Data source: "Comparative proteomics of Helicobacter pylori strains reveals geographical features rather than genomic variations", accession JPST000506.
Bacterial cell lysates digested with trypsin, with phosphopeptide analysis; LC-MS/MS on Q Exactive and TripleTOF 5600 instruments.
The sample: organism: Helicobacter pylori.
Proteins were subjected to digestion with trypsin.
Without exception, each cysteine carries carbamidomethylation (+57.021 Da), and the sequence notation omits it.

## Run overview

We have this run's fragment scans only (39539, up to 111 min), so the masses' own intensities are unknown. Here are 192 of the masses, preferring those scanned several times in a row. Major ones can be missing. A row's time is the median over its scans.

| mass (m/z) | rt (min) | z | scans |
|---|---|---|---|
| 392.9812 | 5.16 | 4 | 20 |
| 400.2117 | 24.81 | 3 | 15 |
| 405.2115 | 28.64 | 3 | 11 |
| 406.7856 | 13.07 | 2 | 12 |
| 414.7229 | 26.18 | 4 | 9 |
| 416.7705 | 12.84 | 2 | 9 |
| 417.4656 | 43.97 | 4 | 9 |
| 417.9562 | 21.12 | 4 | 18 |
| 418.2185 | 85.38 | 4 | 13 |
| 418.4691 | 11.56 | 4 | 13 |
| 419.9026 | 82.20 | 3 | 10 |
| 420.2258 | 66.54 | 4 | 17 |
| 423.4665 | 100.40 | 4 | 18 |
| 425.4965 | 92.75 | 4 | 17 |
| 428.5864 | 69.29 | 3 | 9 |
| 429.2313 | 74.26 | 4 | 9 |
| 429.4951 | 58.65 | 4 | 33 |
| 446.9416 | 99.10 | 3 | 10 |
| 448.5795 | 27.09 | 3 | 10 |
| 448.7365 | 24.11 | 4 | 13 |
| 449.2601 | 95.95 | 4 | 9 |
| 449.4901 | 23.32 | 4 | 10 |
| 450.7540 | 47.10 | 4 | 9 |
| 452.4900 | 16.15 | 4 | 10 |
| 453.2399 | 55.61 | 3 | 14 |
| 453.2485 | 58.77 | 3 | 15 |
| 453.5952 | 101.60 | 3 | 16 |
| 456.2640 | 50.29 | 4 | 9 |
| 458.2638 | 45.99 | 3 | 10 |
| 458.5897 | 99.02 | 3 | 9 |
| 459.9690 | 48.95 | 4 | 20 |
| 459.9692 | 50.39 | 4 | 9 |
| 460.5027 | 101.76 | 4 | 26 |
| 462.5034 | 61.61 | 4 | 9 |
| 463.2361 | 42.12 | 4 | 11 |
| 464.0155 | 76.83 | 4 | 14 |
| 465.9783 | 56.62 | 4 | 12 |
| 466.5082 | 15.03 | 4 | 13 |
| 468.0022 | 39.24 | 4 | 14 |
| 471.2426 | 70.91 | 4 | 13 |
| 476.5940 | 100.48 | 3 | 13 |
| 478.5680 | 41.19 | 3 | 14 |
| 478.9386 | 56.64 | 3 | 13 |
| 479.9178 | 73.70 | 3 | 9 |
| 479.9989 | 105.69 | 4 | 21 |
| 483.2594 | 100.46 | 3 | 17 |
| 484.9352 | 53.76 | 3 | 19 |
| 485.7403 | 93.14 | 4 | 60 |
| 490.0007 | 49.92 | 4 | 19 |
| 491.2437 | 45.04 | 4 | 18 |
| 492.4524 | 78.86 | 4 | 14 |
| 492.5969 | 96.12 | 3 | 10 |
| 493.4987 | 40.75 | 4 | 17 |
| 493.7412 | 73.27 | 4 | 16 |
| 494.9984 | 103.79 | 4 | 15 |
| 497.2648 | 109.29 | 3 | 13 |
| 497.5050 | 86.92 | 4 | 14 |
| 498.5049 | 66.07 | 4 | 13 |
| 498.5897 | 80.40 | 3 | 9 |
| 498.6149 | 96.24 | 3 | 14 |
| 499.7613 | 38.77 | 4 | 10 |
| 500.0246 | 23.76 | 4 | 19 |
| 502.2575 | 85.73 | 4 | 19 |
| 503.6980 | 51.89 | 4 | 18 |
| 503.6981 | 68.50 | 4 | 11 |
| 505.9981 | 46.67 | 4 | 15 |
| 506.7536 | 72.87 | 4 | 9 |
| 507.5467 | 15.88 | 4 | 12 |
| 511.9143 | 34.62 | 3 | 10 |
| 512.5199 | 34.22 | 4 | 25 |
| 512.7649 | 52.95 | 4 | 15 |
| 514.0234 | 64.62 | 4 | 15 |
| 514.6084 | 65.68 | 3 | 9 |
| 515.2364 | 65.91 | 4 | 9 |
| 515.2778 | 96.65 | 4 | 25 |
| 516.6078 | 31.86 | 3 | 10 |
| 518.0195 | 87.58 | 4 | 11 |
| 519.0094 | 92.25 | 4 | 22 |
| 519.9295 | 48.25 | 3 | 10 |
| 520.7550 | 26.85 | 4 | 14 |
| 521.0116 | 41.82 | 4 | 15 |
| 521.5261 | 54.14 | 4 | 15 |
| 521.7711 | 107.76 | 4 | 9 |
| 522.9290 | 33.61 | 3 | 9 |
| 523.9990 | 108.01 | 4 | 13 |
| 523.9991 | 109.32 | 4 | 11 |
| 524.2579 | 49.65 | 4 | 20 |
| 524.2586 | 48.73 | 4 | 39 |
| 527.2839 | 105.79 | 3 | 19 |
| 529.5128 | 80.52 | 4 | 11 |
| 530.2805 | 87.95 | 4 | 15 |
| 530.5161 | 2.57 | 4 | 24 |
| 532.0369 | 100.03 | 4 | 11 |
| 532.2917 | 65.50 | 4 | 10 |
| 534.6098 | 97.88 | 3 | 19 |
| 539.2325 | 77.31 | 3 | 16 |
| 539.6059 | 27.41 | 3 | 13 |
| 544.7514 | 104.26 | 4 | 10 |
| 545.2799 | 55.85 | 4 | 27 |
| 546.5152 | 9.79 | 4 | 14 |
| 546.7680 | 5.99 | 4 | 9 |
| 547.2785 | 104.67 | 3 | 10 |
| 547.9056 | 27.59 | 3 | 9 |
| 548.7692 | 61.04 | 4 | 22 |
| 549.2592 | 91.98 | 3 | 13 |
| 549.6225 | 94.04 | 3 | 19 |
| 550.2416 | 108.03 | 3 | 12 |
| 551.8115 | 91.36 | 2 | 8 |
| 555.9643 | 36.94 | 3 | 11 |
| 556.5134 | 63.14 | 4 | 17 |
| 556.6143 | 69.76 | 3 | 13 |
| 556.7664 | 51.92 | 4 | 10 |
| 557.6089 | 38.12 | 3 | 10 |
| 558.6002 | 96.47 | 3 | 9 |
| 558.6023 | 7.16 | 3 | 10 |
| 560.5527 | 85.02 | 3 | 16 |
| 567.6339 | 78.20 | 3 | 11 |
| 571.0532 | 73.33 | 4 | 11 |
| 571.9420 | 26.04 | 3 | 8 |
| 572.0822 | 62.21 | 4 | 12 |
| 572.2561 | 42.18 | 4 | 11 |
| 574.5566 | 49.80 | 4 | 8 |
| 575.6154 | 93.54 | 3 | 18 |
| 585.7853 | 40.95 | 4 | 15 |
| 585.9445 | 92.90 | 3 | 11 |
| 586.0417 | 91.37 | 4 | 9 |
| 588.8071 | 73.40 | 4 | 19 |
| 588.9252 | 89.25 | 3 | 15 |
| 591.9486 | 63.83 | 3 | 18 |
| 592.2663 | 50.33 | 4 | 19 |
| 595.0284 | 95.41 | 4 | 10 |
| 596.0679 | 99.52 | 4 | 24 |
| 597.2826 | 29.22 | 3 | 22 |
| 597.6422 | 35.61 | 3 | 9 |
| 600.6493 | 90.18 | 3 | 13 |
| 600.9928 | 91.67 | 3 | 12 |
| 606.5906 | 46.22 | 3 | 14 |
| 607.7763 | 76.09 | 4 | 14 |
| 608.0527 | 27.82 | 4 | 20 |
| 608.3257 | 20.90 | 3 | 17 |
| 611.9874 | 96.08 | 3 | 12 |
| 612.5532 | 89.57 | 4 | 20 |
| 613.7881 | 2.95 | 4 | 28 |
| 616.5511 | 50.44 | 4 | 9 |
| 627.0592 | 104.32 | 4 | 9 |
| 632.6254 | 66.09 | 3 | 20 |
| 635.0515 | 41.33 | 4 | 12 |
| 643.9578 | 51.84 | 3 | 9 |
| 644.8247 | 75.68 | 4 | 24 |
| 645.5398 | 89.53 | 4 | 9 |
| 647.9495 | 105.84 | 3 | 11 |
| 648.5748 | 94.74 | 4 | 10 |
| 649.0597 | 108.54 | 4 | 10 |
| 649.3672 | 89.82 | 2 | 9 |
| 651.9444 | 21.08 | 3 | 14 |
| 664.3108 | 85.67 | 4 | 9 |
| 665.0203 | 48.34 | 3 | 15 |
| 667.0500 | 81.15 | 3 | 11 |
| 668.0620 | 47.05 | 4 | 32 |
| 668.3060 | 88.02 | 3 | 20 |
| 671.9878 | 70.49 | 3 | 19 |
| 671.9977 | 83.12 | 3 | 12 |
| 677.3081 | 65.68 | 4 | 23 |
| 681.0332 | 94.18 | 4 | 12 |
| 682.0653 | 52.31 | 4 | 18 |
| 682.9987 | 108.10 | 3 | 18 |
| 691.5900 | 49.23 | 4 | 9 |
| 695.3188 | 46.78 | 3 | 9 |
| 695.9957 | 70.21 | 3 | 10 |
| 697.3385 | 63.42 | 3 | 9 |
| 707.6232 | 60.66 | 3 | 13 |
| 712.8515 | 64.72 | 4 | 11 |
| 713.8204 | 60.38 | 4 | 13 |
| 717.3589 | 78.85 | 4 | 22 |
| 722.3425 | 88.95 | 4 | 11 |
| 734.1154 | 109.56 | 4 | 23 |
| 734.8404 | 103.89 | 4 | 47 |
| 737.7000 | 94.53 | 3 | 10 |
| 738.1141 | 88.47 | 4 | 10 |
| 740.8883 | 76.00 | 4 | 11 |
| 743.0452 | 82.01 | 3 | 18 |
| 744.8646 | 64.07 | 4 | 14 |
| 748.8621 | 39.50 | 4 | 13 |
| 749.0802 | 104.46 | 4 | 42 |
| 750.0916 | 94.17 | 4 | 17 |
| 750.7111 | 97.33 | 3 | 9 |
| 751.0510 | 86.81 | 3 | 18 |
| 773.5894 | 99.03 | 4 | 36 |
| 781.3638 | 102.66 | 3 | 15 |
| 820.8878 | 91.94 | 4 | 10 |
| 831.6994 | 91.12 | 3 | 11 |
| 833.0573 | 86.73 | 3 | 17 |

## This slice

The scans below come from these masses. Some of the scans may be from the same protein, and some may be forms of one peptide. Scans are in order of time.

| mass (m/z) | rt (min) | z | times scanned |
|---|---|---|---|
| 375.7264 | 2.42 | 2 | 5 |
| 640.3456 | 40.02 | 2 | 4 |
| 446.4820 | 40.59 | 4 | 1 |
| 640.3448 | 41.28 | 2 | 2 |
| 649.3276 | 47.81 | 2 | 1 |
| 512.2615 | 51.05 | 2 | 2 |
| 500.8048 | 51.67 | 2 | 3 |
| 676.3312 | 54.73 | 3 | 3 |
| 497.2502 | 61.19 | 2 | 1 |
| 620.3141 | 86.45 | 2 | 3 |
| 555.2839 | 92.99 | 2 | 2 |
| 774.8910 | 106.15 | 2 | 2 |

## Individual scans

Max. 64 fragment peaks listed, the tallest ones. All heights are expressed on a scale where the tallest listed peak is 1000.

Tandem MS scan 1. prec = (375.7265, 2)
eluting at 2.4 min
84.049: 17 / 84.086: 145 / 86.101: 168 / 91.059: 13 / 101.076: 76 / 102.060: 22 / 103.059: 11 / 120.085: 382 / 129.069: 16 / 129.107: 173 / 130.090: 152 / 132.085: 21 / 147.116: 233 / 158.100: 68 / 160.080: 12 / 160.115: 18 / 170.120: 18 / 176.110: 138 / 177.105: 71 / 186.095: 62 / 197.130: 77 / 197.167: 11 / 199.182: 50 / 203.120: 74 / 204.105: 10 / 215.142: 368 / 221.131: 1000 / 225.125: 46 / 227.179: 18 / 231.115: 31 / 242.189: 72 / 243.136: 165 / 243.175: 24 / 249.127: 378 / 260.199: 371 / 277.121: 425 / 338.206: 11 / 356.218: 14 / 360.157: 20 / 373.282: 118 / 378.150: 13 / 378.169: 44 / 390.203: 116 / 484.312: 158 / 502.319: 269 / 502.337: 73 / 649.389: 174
Best hit: no peptide assigned

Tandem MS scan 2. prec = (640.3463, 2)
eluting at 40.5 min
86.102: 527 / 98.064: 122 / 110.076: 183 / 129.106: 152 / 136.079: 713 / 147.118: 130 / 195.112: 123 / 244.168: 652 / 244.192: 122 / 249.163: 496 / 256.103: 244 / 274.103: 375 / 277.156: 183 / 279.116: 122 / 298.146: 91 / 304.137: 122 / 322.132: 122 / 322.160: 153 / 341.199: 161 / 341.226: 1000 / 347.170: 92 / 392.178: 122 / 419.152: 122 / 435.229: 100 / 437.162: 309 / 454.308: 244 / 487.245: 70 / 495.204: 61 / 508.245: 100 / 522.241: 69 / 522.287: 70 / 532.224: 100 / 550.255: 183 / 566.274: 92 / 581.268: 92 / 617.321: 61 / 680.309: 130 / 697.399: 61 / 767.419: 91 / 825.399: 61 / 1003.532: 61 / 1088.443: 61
Best hit: LYDSAYIIPPK
Assignment confidence: high, 99%
From: Carbon-nitrogen hydrolase family protein (F7218_01030, A0A7K1NYI6)
Ions assigned:
86.102: 527 <none> / 98.064: 122 <none> / 110.076: 183 <none> / 129.106: 152 <y1-H2O> / 136.079: 713 <imm. Y> / 147.118: 130 <y1> / 195.112: 123 <none> / 244.168: 652 <y2> / 244.192: 122 <none> / 249.163: 496 <a2> / 256.103: 244 <none> / 274.103: 375 <DSA internal> / 277.156: 183 <b2> / 279.116: 122 <none> / 298.146: 91 <none> / 304.137: 122 <none> / 322.132: 122 <none> / 322.160: 153 <none> / 341.199: 161 <none> / 341.226: 1000 <y3> / 347.170: 92 <none> / 392.178: 122 <b3> / 419.152: 122 <none> / 435.229: 100 <SAYI internal> / 437.162: 309 <none> / 454.308: 244 <y4> / 487.245: 70 <none> / 495.204: 61 <none> / 508.245: 100 <none> / 522.241: 69 <none> / 522.287: 70 <none> / 532.224: 100 <b5-H2O> / 550.255: 183 <b5> / 566.274: 92 <none> / 581.268: 92 <none> / 617.321: 61 <none> / 680.309: 130 <none> / 697.399: 61 <none> / 767.419: 91 <none> / 825.399: 61 <none> / 1003.532: 61 <y9> / 1088.443: 61 <none>

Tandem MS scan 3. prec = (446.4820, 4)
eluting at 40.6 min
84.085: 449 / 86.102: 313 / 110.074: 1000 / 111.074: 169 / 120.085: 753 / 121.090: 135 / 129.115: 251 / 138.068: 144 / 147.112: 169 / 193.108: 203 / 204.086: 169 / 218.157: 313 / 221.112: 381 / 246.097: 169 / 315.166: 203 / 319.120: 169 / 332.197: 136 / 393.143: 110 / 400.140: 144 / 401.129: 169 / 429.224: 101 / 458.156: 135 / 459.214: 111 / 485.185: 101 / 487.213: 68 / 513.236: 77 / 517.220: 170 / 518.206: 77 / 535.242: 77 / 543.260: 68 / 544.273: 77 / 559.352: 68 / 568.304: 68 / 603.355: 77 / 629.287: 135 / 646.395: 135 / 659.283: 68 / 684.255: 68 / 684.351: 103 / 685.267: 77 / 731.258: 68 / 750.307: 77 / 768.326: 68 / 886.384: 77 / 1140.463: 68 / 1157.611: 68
Best hit: not identified

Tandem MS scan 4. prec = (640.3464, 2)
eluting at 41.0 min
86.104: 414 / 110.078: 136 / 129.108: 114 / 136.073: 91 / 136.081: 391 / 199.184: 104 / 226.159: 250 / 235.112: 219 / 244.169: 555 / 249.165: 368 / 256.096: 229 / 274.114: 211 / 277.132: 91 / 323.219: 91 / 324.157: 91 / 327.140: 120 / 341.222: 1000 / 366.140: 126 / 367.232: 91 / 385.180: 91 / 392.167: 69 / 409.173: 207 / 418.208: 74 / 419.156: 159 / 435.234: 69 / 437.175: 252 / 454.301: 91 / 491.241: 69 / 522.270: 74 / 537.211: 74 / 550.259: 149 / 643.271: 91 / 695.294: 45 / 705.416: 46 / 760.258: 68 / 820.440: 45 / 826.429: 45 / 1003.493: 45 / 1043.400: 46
Same precursor as scan 2. The peaks in common include that scan's b5, y2, y3 and y4.
Best hit: LYDSAYIIPPK
Assignment confidence: high, 99%
From: Carbon-nitrogen hydrolase family protein (F7218_01030, A0A7K1NYI6)
Ions assigned:
86.104: 414 <none> / 110.078: 136 <none> / 129.108: 114 <none> / 136.073: 91 <imm. Y> / 136.081: 391 <none> / 199.184: 104 <none> / 226.159: 250 <y2-H2O> / 235.112: 219 <none> / 244.169: 555 <y2> / 249.165: 368 <a2> / 256.096: 229 <none> / 274.114: 211 <none> / 277.132: 91 <none> / 323.219: 91 <none> / 324.157: 91 <none> / 327.140: 120 <none> / 341.222: 1000 <y3> / 366.140: 126 <YDS internal> / 367.232: 91 <none> / 385.180: 91 <none> / 392.167: 69 <b3> / 409.173: 207 <none> / 418.208: 74 <none> / 419.156: 159 <none> / 435.234: 69 <SAYI internal> / 437.175: 252 <YDSA internal> / 454.301: 91 <y4> / 491.241: 69 <none> / 522.270: 74 <a5> / 537.211: 74 <none> / 550.259: 149 <b5> / 643.271: 91 <none> / 695.294: 45 <b6-H2O> / 705.416: 46 <none> / 760.258: 68 <none> / 820.440: 45 <none> / 826.429: 45 <b7> / 1003.493: 45 <none> / 1043.400: 46 <none>

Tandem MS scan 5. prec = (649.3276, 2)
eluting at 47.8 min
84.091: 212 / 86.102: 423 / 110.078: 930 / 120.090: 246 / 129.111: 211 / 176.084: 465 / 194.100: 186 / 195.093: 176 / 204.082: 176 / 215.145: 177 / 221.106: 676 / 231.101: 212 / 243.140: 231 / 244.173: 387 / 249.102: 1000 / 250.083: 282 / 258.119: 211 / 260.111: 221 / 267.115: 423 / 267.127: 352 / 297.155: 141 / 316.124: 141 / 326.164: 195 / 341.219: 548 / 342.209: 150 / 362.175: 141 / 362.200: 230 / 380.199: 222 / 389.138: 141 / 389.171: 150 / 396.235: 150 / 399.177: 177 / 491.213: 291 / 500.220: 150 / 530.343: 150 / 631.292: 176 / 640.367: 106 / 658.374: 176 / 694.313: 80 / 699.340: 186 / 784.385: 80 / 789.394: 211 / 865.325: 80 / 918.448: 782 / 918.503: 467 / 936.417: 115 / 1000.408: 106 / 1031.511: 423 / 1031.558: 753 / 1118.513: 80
Best hit: EHLEMQELLR
Assignment confidence: fairly high, 90%
From: SurA protein (F7218_06680, A0A7K1P1R7)
Ions assigned:
84.091: 212 <none> / 86.102: 423 <none> / 110.078: 930 <none> / 120.090: 246 <none> / 129.111: 211 <none> / 176.084: 465 <none> / 194.100: 186 <none> / 195.093: 176 <none> / 204.082: 176 <none> / 215.145: 177 <none> / 221.106: 676 <none> / 231.101: 212 <none> / 243.140: 231 <none> / 244.173: 387 <none> / 249.102: 1000 <b2-H2O> / 250.083: 282 <none> / 258.119: 211 <none> / 260.111: 221 <none> / 267.115: 423 <b2> / 267.127: 352 <none> / 297.155: 141 <none> / 316.124: 141 <none> / 326.164: 195 <none> / 341.219: 548 <none> / 342.209: 150 <none> / 362.175: 141 <b3-H2O> / 362.200: 230 <none> / 380.199: 222 <b3> / 389.138: 141 <none> / 389.171: 150 <none> / 396.235: 150 <none> / 399.177: 177 <none> / 491.213: 291 <b4-H2O> / 500.220: 150 <none> / 530.343: 150 <y4> / 631.292: 176 <none> / 640.367: 106 <y5-H2O> / 658.374: 176 <y5> / 694.313: 80 <none> / 699.340: 186 <none> / 784.385: 80 <none> / 789.394: 211 <none> / 865.325: 80 <none> / 918.448: 782 <y7> / 918.503: 467 <none> / 936.417: 115 <none> / 1000.408: 106 <none> / 1031.511: 423 <none> / 1031.558: 753 <y8> / 1118.513: 80 <none>

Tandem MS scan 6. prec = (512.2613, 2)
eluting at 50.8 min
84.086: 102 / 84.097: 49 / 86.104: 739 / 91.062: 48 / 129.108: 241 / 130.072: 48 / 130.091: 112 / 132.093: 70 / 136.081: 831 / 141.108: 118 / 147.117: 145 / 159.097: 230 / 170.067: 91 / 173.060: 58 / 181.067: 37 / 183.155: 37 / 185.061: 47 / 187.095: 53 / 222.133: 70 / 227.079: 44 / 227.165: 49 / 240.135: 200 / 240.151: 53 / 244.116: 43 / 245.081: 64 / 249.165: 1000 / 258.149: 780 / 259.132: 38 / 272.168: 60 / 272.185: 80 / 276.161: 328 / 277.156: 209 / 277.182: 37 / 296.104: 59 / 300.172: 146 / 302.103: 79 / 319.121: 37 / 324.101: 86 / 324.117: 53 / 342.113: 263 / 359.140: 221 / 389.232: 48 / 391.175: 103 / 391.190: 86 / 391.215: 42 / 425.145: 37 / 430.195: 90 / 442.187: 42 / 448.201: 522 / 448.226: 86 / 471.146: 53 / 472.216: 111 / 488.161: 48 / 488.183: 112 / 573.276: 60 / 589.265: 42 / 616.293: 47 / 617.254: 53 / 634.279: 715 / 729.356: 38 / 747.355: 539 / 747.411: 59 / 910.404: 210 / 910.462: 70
Best hit: IYLWGDEK
Assignment confidence: high, 99%
From: Carbon-nitrogen hydrolase family protein (F7218_01030, A0A7K1NYI6)
Ions assigned:
84.086: 102 <none> / 84.097: 49 <none> / 86.104: 739 <none> / 91.062: 48 <none> / 129.108: 241 <none> / 130.072: 48 <none> / 130.091: 112 <y1-NH3> / 132.093: 70 <none> / 136.081: 831 <none> / 141.108: 118 <none> / 147.117: 145 <y1> / 159.097: 230 <none> / 170.067: 91 <none> / 173.060: 58 <none> / 181.067: 37 <none> / 183.155: 37 <none> / 185.061: 47 <none> / 187.095: 53 <none> / 222.133: 70 <none> / 227.079: 44 <none> / 227.165: 49 <none> / 240.135: 200 <none> / 240.151: 53 <none> / 244.116: 43 <none> / 245.081: 64 <none> / 249.165: 1000 <a2> / 258.149: 780 <y2-H2O> / 259.132: 38 <y2-NH3> / 272.168: 60 <none> / 272.185: 80 <none> / 276.161: 328 <y2> / 277.156: 209 <b2> / 277.182: 37 <none> / 296.104: 59 <none> / 300.172: 146 <LW internal> / 302.103: 79 <none> / 319.121: 37 <none> / 324.101: 86 <none> / 324.117: 53 <none> / 342.113: 263 <none> / 359.140: 221 <none> / 389.232: 48 <none> / 391.175: 103 <y3> / 391.190: 86 <none> / 391.215: 42 <none> / 425.145: 37 <none> / 430.195: 90 <y4-H2O> / 442.187: 42 <none> / 448.201: 522 <y4> / 448.226: 86 <none> / 471.146: 53 <none> / 472.216: 111 <LWGD internal> / 488.161: 48 <none> / 488.183: 112 <none> / 573.276: 60 <none> / 589.265: 42 <none> / 616.293: 47 <y5-H2O> / 617.254: 53 <y5-NH3> / 634.279: 715 <y5> / 729.356: 38 <y6-H2O> / 747.355: 539 <y6> / 747.411: 59 <none> / 910.404: 210 <y7> / 910.462: 70 <none>

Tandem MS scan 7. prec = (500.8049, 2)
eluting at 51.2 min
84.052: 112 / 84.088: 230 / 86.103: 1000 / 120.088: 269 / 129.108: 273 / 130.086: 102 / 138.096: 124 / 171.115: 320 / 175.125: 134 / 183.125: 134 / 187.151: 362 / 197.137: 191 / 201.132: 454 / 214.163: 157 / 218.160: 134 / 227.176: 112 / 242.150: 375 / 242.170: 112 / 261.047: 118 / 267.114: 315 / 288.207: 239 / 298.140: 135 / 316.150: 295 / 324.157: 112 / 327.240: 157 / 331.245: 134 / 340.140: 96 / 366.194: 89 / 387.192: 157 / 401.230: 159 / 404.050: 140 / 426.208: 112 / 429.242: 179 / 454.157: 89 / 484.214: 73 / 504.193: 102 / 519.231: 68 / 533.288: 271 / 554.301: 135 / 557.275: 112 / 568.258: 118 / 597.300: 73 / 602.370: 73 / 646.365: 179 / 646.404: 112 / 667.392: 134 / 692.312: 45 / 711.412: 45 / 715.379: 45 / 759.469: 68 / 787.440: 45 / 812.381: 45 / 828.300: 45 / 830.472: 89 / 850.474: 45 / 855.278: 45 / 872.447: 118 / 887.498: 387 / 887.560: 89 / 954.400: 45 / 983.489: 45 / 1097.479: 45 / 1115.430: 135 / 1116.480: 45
Best hit: IGALLSDIAK
Assignment confidence: high, 99%
From: Histidine kinase (HPATCC43504_00038, A0AAD1DB59)
Ions assigned:
84.052: 112 <none> / 84.088: 230 <none> / 86.103: 1000 <none> / 120.088: 269 <none> / 129.108: 273 <none> / 130.086: 102 <y1-NH3> / 138.096: 124 <none> / 171.115: 320 <b2> / 175.125: 134 <none> / 183.125: 134 <none> / 187.151: 362 <none> / 197.137: 191 <none> / 201.132: 454 <none> / 214.163: 157 <a3> / 218.160: 134 <none> / 227.176: 112 <none> / 242.150: 375 <b3> / 242.170: 112 <none> / 261.047: 118 <none> / 267.114: 315 <none> / 288.207: 239 <none> / 298.140: 135 <LSD-H2O internal> / 316.150: 295 <LSD internal> / 324.157: 112 <none> / 327.240: 157 <none> / 331.245: 134 <y3> / 340.140: 96 <none> / 366.194: 89 <none> / 387.192: 157 <SDIA internal> / 401.230: 159 <none> / 404.050: 140 <none> / 426.208: 112 <none> / 429.242: 179 <y4-NH3> / 454.157: 89 <none> / 484.214: 73 <none> / 504.193: 102 <none> / 519.231: 68 <none> / 533.288: 271 <y5> / 554.301: 135 <none> / 557.275: 112 <none> / 568.258: 118 <none> / 597.300: 73 <none> / 602.370: 73 <none> / 646.365: 179 <y6> / 646.404: 112 <none> / 667.392: 134 <none> / 692.312: 45 <none> / 711.412: 45 <none> / 715.379: 45 <none> / 759.469: 68 <y7> / 787.440: 45 <none> / 812.381: 45 <none> / 828.300: 45 <none> / 830.472: 89 <y8> / 850.474: 45 <none> / 855.278: 45 <none> / 872.447: 118 <none> / 887.498: 387 <y9> / 887.560: 89 <none> / 954.400: 45 <none> / 983.489: 45 <none> / 1097.479: 45 <none> / 1115.430: 135 <none> / 1116.480: 45 <none>

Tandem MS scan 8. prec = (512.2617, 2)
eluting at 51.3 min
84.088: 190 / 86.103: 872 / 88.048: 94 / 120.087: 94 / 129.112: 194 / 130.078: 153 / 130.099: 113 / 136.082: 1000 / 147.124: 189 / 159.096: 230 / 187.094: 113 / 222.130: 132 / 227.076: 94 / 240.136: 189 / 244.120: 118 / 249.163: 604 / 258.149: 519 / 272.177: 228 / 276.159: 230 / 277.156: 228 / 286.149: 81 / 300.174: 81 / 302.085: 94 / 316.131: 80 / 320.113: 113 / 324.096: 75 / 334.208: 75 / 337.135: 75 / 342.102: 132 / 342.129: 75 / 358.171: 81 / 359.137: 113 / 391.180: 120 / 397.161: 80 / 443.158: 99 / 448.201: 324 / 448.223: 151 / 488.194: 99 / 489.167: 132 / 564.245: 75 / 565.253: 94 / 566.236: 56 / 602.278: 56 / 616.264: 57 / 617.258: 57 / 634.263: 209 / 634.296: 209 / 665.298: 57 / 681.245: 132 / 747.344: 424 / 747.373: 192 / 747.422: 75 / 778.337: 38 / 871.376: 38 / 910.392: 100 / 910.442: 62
Same precursor as scan 6. Recurring here: scan 6's b2, y2, y3 and y4.
Best hit: IYLWGDEK
Assignment confidence: high, 99%
From: Carbon-nitrogen hydrolase family protein (F7218_01030, A0A7K1NYI6)
Ions assigned:
84.088: 190 <none> / 86.103: 872 <none> / 88.048: 94 <none> / 120.087: 94 <none> / 129.112: 194 <none> / 130.078: 153 <none> / 130.099: 113 <none> / 136.082: 1000 <none> / 147.124: 189 <none> / 159.096: 230 <none> / 187.094: 113 <none> / 222.130: 132 <none> / 227.076: 94 <none> / 240.136: 189 <none> / 244.120: 118 <none> / 249.163: 604 <a2> / 258.149: 519 <y2-H2O> / 272.177: 228 <none> / 276.159: 230 <y2> / 277.156: 228 <b2> / 286.149: 81 <none> / 300.174: 81 <none> / 302.085: 94 <none> / 316.131: 80 <none> / 320.113: 113 <none> / 324.096: 75 <none> / 334.208: 75 <none> / 337.135: 75 <none> / 342.102: 132 <none> / 342.129: 75 <none> / 358.171: 81 <none> / 359.137: 113 <WGD internal> / 391.180: 120 <y3> / 397.161: 80 <none> / 443.158: 99 <none> / 448.201: 324 <y4> / 448.223: 151 <none> / 488.194: 99 <none> / 489.167: 132 <none> / 564.245: 75 <none> / 565.253: 94 <none> / 566.236: 56 <none> / 602.278: 56 <none> / 616.264: 57 <y5-H2O> / 617.258: 57 <y5-NH3> / 634.263: 209 <none> / 634.296: 209 <y5> / 665.298: 57 <none> / 681.245: 132 <none> / 747.344: 424 <none> / 747.373: 192 <y6> / 747.422: 75 <none> / 778.337: 38 <none> / 871.376: 38 <none> / 910.392: 100 <none> / 910.442: 62 <y7>

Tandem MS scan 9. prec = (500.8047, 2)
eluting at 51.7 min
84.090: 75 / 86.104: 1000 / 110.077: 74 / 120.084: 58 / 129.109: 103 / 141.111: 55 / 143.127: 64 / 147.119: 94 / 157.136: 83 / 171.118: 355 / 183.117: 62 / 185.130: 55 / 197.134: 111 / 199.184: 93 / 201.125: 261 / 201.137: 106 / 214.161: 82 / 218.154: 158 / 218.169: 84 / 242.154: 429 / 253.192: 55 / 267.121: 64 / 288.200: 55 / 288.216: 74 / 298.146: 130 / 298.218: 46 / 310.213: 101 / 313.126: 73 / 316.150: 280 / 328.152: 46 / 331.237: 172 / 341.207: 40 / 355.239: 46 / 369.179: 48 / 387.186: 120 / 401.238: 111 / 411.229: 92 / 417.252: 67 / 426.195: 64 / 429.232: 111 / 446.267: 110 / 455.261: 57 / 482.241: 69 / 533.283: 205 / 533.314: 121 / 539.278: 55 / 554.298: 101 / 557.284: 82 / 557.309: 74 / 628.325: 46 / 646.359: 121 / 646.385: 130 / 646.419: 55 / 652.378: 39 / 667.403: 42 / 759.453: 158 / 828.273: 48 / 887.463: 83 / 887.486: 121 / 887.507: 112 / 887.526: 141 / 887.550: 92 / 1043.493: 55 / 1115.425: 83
Same precursor as scan 7. The peaks in common include that scan's b2, b3, y3, y5 and y7.
Best hit: IGALLSDIAK
Assignment confidence: high, 99%
From: Histidine kinase (HPATCC43504_00038, A0AAD1DB59)
Ions assigned:
84.090: 75 <none> / 86.104: 1000 <none> / 110.077: 74 <none> / 120.084: 58 <none> / 129.109: 103 <none> / 141.111: 55 <none> / 143.127: 64 <none> / 147.119: 94 <y1> / 157.136: 83 <none> / 171.118: 355 <b2> / 183.117: 62 <none> / 185.130: 55 <none> / 197.134: 111 <none> / 199.184: 93 <none> / 201.125: 261 <y2-NH3> / 201.137: 106 <none> / 214.161: 82 <a3> / 218.154: 158 <y2> / 218.169: 84 <none> / 242.154: 429 <b3> / 253.192: 55 <none> / 267.121: 64 <none> / 288.200: 55 <none> / 288.216: 74 <none> / 298.146: 130 <LSD-H2O internal> / 298.218: 46 <ALL internal> / 310.213: 101 <none> / 313.126: 73 <none> / 316.150: 280 <LSD internal> / 328.152: 46 <none> / 331.237: 172 <y3> / 341.207: 40 <none> / 355.239: 46 <b4> / 369.179: 48 <none> / 387.186: 120 <SDIA internal> / 401.238: 111 <none> / 411.229: 92 <none> / 417.252: 67 <none> / 426.195: 64 <none> / 429.232: 111 <y4-NH3> / 446.267: 110 <y4> / 455.261: 57 <none> / 482.241: 69 <none> / 533.283: 205 <y5> / 533.314: 121 <none> / 539.278: 55 <none> / 554.298: 101 <none> / 557.284: 82 <none> / 557.309: 74 <none> / 628.325: 46 <none> / 646.359: 121 <none> / 646.385: 130 <y6> / 646.419: 55 <none> / 652.378: 39 <b7-H2O> / 667.403: 42 <none> / 759.453: 158 <y7> / 828.273: 48 <none> / 887.463: 83 <none> / 887.486: 121 <none> / 887.507: 112 <none> / 887.526: 141 <y9> / 887.550: 92 <none> / 1043.493: 55 <none> / 1115.425: 83 <none>

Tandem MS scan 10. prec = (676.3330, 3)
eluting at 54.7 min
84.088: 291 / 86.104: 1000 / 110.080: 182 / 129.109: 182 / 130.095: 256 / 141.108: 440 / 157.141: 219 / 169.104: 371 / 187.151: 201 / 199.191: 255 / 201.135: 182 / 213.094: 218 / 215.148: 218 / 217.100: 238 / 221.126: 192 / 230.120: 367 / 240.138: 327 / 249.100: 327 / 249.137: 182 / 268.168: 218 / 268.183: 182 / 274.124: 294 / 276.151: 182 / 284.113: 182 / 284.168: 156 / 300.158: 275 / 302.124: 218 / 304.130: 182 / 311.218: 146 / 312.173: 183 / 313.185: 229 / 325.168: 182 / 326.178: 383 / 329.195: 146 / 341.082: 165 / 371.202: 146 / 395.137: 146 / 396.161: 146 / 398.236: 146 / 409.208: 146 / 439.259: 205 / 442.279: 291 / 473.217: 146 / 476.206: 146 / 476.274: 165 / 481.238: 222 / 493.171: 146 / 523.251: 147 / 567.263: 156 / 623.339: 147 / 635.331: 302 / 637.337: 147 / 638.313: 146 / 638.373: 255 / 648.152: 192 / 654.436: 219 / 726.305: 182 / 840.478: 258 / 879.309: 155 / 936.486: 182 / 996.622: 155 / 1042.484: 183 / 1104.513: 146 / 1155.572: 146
Best hit: no confident match

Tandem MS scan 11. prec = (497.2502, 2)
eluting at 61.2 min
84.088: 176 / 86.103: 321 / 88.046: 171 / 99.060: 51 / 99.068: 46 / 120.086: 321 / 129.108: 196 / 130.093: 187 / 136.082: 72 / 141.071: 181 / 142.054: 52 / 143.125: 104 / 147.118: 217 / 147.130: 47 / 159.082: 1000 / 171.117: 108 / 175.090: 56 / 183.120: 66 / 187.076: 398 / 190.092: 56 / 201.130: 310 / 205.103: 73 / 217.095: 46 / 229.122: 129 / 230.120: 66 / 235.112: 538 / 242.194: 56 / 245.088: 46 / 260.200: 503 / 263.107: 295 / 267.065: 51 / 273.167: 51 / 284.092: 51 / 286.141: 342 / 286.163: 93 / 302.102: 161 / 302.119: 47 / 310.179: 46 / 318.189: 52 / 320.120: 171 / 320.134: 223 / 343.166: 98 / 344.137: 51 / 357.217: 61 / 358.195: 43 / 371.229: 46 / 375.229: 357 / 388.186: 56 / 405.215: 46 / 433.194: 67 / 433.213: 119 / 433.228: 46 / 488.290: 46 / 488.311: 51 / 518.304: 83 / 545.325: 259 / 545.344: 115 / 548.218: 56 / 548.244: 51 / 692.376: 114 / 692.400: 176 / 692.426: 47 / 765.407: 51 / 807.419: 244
Best hit: DADFGIDLK
Assignment confidence: high, 99%
From: Carbon-nitrogen hydrolase family protein (F7218_01030, A0A7K1NYI6)
Ions assigned:
84.088: 176 <none> / 86.103: 321 <none> / 88.046: 171 <none> / 99.060: 51 <none> / 99.068: 46 <none> / 120.086: 321 <none> / 129.108: 196 <none> / 130.093: 187 <none> / 136.082: 72 <none> / 141.071: 181 <none> / 142.054: 52 <none> / 143.125: 104 <none> / 147.118: 217 <y1> / 147.130: 47 <none> / 159.082: 1000 <a2> / 171.117: 108 <none> / 175.090: 56 <none> / 183.120: 66 <none> / 187.076: 398 <b2> / 190.092: 56 <none> / 201.130: 310 <none> / 205.103: 73 <none> / 217.095: 46 <none> / 229.122: 129 <none> / 230.120: 66 <none> / 235.112: 538 <none> / 242.194: 56 <none> / 245.088: 46 <none> / 260.200: 503 <y2> / 263.107: 295 <none> / 267.065: 51 <none> / 273.167: 51 <y5++> / 284.092: 51 <b3-H2O> / 286.141: 342 <GID internal> / 286.163: 93 <none> / 302.102: 161 <b3> / 302.119: 47 <none> / 310.179: 46 <none> / 318.189: 52 <FGI internal> / 320.120: 171 <none> / 320.134: 223 <none> / 343.166: 98 <none> / 344.137: 51 <none> / 357.217: 61 <y3-H2O> / 358.195: 43 <y3-NH3> / 371.229: 46 <none> / 375.229: 357 <y3> / 388.186: 56 <none> / 405.215: 46 <none> / 433.194: 67 <none> / 433.213: 119 <DFGI internal> / 433.228: 46 <none> / 488.290: 46 <none> / 488.311: 51 <y4> / 518.304: 83 <none> / 545.325: 259 <y5> / 545.344: 115 <none> / 548.218: 56 <none> / 548.244: 51 <none> / 692.376: 114 <none> / 692.400: 176 <y6> / 692.426: 47 <none> / 765.407: 51 <none> / 807.419: 244 <y7>

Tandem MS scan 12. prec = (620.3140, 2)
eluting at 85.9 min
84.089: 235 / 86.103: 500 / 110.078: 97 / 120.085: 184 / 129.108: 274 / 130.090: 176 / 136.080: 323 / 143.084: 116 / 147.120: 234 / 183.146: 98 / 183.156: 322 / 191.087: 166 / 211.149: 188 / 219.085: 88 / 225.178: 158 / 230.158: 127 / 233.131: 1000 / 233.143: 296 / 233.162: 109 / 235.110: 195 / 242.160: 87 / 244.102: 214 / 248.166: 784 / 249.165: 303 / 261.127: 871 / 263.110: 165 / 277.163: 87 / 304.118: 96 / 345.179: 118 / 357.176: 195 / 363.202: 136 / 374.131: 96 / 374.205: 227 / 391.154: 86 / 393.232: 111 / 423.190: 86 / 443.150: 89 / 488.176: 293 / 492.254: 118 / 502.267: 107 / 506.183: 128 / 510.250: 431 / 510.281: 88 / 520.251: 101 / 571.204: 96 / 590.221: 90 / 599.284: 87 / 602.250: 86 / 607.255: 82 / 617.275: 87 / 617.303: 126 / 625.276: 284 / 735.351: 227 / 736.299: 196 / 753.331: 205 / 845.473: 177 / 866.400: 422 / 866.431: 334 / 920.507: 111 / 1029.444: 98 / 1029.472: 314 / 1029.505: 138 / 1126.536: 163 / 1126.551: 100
Best hit: IPYLQDFDTK
Assignment confidence: high, 99%
From: Carbon-nitrogen hydrolase family protein (F7218_01030, A0A7K1NYI6)
Ions assigned:
84.089: 235 <none> / 86.103: 500 <none> / 110.078: 97 <none> / 120.085: 184 <none> / 129.108: 274 <none> / 130.090: 176 <y1-NH3> / 136.080: 323 <none> / 143.084: 116 <none> / 147.120: 234 <none> / 183.146: 98 <a2> / 183.156: 322 <none> / 191.087: 166 <none> / 211.149: 188 <b2> / 219.085: 88 <none> / 225.178: 158 <none> / 230.158: 127 <y2-H2O> / 233.131: 1000 <none> / 233.143: 296 <none> / 233.162: 109 <none> / 235.110: 195 <none> / 242.160: 87 <none> / 244.102: 214 <none> / 248.166: 784 <y2> / 249.165: 303 <y2 isotope> / 261.127: 871 <none> / 263.110: 165 <none> / 277.163: 87 <none> / 304.118: 96 <none> / 345.179: 118 <y3-H2O> / 357.176: 195 <LQD internal> / 363.202: 136 <none> / 374.131: 96 <none> / 374.205: 227 <b3> / 391.154: 86 <QDF internal> / 393.232: 111 <none> / 423.190: 86 <none> / 443.150: 89 <none> / 488.176: 293 <none> / 492.254: 118 <y4-H2O> / 502.267: 107 <PYLQ internal> / 506.183: 128 <QDFD internal> / 510.250: 431 <y4> / 510.281: 88 <none> / 520.251: 101 <none> / 571.204: 96 <none> / 590.221: 90 <none> / 599.284: 87 <none> / 602.250: 86 <none> / 607.255: 82 <y5-H2O> / 617.275: 87 <none> / 617.303: 126 <none> / 625.276: 284 <y5> / 735.351: 227 <y6-H2O> / 736.299: 196 <y6-NH3> / 753.331: 205 <y6> / 845.473: 177 <none> / 866.400: 422 <none> / 866.431: 334 <y7> / 920.507: 111 <none> / 1029.444: 98 <none> / 1029.472: 314 <none> / 1029.505: 138 <y8> / 1126.536: 163 <y9> / 1126.551: 100 <none>

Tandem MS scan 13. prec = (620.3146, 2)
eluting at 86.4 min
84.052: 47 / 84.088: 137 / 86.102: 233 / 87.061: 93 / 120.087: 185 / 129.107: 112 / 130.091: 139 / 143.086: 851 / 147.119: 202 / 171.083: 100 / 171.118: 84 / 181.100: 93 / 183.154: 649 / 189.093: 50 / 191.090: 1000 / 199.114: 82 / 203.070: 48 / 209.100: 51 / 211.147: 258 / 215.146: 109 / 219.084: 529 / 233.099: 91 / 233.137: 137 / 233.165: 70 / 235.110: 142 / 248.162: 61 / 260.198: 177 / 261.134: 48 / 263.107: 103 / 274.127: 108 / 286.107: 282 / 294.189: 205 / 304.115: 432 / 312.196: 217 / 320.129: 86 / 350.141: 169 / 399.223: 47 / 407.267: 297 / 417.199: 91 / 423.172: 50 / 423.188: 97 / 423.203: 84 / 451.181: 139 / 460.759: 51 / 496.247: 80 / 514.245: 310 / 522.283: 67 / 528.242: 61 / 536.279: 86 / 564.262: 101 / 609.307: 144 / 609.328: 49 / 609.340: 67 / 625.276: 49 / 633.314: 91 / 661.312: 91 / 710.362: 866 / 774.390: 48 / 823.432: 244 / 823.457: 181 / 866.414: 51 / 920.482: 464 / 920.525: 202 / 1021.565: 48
The same precursor as scan 12. Recurring here: scan 12's b2, y2, y5 and y7.
Best hit: IPYLQDFDTK
Assignment confidence: fairly high, 90%
From: Carbon-nitrogen hydrolase family protein (F7218_01030, A0A7K1NYI6)
Ions assigned:
84.052: 47 <none> / 84.088: 137 <none> / 86.102: 233 <none> / 87.061: 93 <none> / 120.087: 185 <none> / 129.107: 112 <none> / 130.091: 139 <y1-NH3> / 143.086: 851 <none> / 147.119: 202 <y1> / 171.083: 100 <none> / 171.118: 84 <none> / 181.100: 93 <none> / 183.154: 649 <a2> / 189.093: 50 <none> / 191.090: 1000 <none> / 199.114: 82 <none> / 203.070: 48 <none> / 209.100: 51 <none> / 211.147: 258 <b2> / 215.146: 109 <none> / 219.084: 529 <none> / 233.099: 91 <none> / 233.137: 137 <none> / 233.165: 70 <none> / 235.110: 142 <none> / 248.162: 61 <y2> / 260.198: 177 <none> / 261.134: 48 <none> / 263.107: 103 <none> / 274.127: 108 <none> / 286.107: 282 <none> / 294.189: 205 <none> / 304.115: 432 <none> / 312.196: 217 <none> / 320.129: 86 <none> / 350.141: 169 <none> / 399.223: 47 <none> / 407.267: 297 <none> / 417.199: 91 <none> / 423.172: 50 <none> / 423.188: 97 <none> / 423.203: 84 <none> / 451.181: 139 <none> / 460.759: 51 <none> / 496.247: 80 <none> / 514.245: 310 <none> / 522.283: 67 <none> / 528.242: 61 <none> / 536.279: 86 <none> / 564.262: 101 <none> / 609.307: 144 <none> / 609.328: 49 <none> / 609.340: 67 <none> / 625.276: 49 <y5> / 633.314: 91 <none> / 661.312: 91 <none> / 710.362: 866 <none> / 774.390: 48 <none> / 823.432: 244 <none> / 823.457: 181 <none> / 866.414: 51 <y7> / 920.482: 464 <none> / 920.525: 202 <none> / 1021.565: 48 <none>
Probably mixed in: SMTPITSDFLK [z=2] - b2 219.084, y2 260.198, b3 320.129, y3 407.267, y5 609.328, y7 823.457, y8 920.525, y9 1021.565

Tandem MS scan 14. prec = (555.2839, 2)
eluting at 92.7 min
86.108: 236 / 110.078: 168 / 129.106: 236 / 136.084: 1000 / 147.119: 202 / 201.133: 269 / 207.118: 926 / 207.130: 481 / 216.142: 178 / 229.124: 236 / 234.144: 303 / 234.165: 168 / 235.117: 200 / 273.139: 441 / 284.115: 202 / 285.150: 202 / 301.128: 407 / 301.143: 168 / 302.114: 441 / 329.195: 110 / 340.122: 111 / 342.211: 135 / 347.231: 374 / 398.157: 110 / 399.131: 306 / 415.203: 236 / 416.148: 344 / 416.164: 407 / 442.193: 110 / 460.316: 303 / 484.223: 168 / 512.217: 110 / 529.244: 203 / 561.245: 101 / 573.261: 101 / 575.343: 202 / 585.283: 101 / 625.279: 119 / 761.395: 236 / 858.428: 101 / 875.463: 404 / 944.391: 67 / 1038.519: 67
Best hit: AYNWDLLSK
Assignment confidence: high, 99%
From: Carbon-nitrogen hydrolase family protein (F7218_01030, A0A7K1NYI6)
Ions assigned:
86.108: 236 <none> / 110.078: 168 <none> / 129.106: 236 <none> / 136.084: 1000 <none> / 147.119: 202 <y1> / 201.133: 269 <none> / 207.118: 926 <a2> / 207.130: 481 <none> / 216.142: 178 <y2-H2O> / 229.124: 236 <none> / 234.144: 303 <y2> / 234.165: 168 <none> / 235.117: 200 <none> / 273.139: 441 <none> / 284.115: 202 <none> / 285.150: 202 <none> / 301.128: 407 <none> / 301.143: 168 <none> / 302.114: 441 <none> / 329.195: 110 <none> / 340.122: 111 <none> / 342.211: 135 <none> / 347.231: 374 <y3> / 398.157: 110 <none> / 399.131: 306 <none> / 415.203: 236 <WDL internal> / 416.148: 344 <none> / 416.164: 407 <NWD internal> / 442.193: 110 <none> / 460.316: 303 <y4> / 484.223: 168 <none> / 512.217: 110 <none> / 529.244: 203 <NWDL internal> / 561.245: 101 <none> / 573.261: 101 <none> / 575.343: 202 <y5> / 585.283: 101 <none> / 625.279: 119 <none> / 761.395: 236 <none> / 858.428: 101 <b7-H2O> / 875.463: 404 <y7> / 944.391: 67 <none> / 1038.519: 67 <y8>

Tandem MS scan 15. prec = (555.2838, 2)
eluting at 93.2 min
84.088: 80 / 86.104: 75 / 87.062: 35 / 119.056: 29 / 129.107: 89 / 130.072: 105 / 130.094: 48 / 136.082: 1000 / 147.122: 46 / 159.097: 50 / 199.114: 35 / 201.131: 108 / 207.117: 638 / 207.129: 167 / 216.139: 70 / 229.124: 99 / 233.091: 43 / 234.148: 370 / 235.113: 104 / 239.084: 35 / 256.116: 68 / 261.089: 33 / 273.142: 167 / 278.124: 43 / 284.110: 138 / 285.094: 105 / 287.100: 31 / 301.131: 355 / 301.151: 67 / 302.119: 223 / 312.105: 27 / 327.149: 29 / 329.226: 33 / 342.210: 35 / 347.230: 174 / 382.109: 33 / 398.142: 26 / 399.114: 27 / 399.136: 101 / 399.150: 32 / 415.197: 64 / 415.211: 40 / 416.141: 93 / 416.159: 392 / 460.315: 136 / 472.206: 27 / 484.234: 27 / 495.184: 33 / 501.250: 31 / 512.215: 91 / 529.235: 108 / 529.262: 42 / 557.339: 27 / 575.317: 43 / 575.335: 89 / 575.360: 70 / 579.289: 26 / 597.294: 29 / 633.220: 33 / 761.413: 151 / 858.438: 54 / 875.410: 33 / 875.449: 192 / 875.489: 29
Same precursor as scan 14. The peaks in common include that scan's y2, y3, y4, y5 and y7.
Best hit: AYNWDLLSK
Assignment confidence: high, 99%
From: Carbon-nitrogen hydrolase family protein (F7218_01030, A0A7K1NYI6)
Ions assigned:
84.088: 80 <none> / 86.104: 75 <none> / 87.062: 35 <none> / 119.056: 29 <none> / 129.107: 89 <none> / 130.072: 105 <none> / 130.094: 48 <none> / 136.082: 1000 <none> / 147.122: 46 <none> / 159.097: 50 <none> / 199.114: 35 <none> / 201.131: 108 <none> / 207.117: 638 <a2> / 207.129: 167 <none> / 216.139: 70 <y2-H2O> / 229.124: 99 <none> / 233.091: 43 <none> / 234.148: 370 <y2> / 235.113: 104 <b2> / 239.084: 35 <none> / 256.116: 68 <none> / 261.089: 33 <none> / 273.142: 167 <none> / 278.124: 43 <none> / 284.110: 138 <none> / 285.094: 105 <none> / 287.100: 31 <none> / 301.131: 355 <none> / 301.151: 67 <none> / 302.119: 223 <none> / 312.105: 27 <none> / 327.149: 29 <none> / 329.226: 33 <y3-H2O> / 342.210: 35 <none> / 347.230: 174 <y3> / 382.109: 33 <none> / 398.142: 26 <none> / 399.114: 27 <none> / 399.136: 101 <none> / 399.150: 32 <none> / 415.197: 64 <WDL internal> / 415.211: 40 <none> / 416.141: 93 <none> / 416.159: 392 <NWD internal> / 460.315: 136 <y4> / 472.206: 27 <none> / 484.234: 27 <none> / 495.184: 33 <none> / 501.250: 31 <none> / 512.215: 91 <none> / 529.235: 108 <NWDL internal> / 529.262: 42 <none> / 557.339: 27 <y5-H2O> / 575.317: 43 <none> / 575.335: 89 <y5> / 575.360: 70 <none> / 579.289: 26 <none> / 597.294: 29 <none> / 633.220: 33 <b5-NH3> / 761.413: 151 <y6> / 858.438: 54 <b7-H2O> / 875.410: 33 <none> / 875.449: 192 <y7> / 875.489: 29 <none>

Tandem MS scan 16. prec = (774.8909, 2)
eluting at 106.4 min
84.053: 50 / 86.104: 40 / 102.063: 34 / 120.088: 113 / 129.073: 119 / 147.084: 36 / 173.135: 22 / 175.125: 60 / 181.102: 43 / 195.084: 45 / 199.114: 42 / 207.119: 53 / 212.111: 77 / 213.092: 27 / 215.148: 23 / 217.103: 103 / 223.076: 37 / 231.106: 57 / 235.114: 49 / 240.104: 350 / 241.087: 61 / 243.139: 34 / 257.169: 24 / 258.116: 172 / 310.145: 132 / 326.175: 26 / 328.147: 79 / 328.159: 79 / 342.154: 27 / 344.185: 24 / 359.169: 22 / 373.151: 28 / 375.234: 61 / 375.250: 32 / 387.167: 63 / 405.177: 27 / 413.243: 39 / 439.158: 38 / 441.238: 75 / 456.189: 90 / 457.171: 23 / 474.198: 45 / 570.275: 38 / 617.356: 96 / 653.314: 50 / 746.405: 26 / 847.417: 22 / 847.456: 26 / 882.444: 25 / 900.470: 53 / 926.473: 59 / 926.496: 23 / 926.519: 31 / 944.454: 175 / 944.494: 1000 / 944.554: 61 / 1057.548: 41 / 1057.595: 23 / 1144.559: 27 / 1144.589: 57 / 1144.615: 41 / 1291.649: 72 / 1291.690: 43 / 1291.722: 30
Best hit: EQFSIPTEIETVR
Assignment confidence: high, 99%
From: SurA protein (F7218_06680, A0A7K1P1R7)
Ions assigned:
84.053: 50 <none> / 86.104: 40 <none> / 102.063: 34 <none> / 120.088: 113 <none> / 129.073: 119 <none> / 147.084: 36 <none> / 173.135: 22 <none> / 175.125: 60 <y1> / 181.102: 43 <none> / 195.084: 45 <none> / 199.114: 42 <none> / 207.119: 53 <none> / 212.111: 77 <none> / 213.092: 27 <none> / 215.148: 23 <none> / 217.103: 103 <none> / 223.076: 37 <none> / 231.106: 57 <none> / 235.114: 49 <none> / 240.104: 350 <b2-H2O> / 241.087: 61 <b2-NH3> / 243.139: 34 <EI internal> / 257.169: 24 <y2-NH3> / 258.116: 172 <b2> / 310.145: 132 <PTE-H2O internal> / 326.175: 26 <TEI-H2O internal> / 328.147: 79 <PTE internal> / 328.159: 79 <none> / 342.154: 27 <none> / 344.185: 24 <TEI internal> / 359.169: 22 <none> / 373.151: 28 <none> / 375.234: 61 <y3> / 375.250: 32 <none> / 387.167: 63 <b3-H2O> / 405.177: 27 <b3> / 413.243: 39 <none> / 439.158: 38 <none> / 441.238: 75 <IPTE internal> / 456.189: 90 <none> / 457.171: 23 <none> / 474.198: 45 <b4-H2O> / 570.275: 38 <PTEIE internal> / 617.356: 96 <y5> / 653.314: 50 <none> / 746.405: 26 <y6> / 847.417: 22 <none> / 847.456: 26 <y7> / 882.444: 25 <none> / 900.470: 53 <none> / 926.473: 59 <none> / 926.496: 23 <y8-H2O> / 926.519: 31 <none> / 944.454: 175 <none> / 944.494: 1000 <y8> / 944.554: 61 <none> / 1057.548: 41 <none> / 1057.595: 23 <y9> / 1144.559: 27 <none> / 1144.589: 57 <none> / 1144.615: 41 <y10> / 1291.649: 72 <none> / 1291.690: 43 <y11> / 1291.722: 30 <none>

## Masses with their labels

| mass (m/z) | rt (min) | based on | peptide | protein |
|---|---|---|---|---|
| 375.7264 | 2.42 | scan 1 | unknown | - |
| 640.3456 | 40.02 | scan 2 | LYDSAYIIPPK | Carbon-nitrogen hydrolase family protein (A0A7K1NYI6) |
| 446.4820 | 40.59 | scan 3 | unknown | - |
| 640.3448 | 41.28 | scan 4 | LYDSAYIIPPK | Carbon-nitrogen hydrolase family protein (A0A7K1NYI6) |
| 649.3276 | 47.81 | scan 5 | EHLEMQELLR | SurA protein (A0A7K1P1R7) |
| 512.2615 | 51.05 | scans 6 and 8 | IYLWGDEK | Carbon-nitrogen hydrolase family protein (A0A7K1NYI6) |
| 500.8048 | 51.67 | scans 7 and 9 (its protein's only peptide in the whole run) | IGALLSDIAK | Histidine kinase (A0AAD1DB59) (rests on one peptide) |
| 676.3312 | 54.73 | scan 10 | unknown | - |
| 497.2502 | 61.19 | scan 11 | DADFGIDLK | Carbon-nitrogen hydrolase family protein (A0A7K1NYI6) |
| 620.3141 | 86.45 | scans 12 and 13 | IPYLQDFDTK | Carbon-nitrogen hydrolase family protein (A0A7K1NYI6) |
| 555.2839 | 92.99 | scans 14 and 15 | AYNWDLLSK | Carbon-nitrogen hydrolase family protein (A0A7K1NYI6) |
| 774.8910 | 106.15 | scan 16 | EQFSIPTEIETVR | SurA protein (A0A7K1P1R7) |

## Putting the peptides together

- Scans 2, 4, 6, 8, 11, 12, 13, 14 and 15: 5 peptides of Carbon-nitrogen hydrolase family protein (F7218_01030, A0A7K1NYI6). These scans cover residues 63-71, 111-121, 131-138, 197-205 and 275-284 of its 294 residues.
- Scans 5 and 16: 2 peptides of SurA protein (F7218_06680, A0A7K1P1R7). These scans cover residues 245-254 and 278-290 of its 406 residues.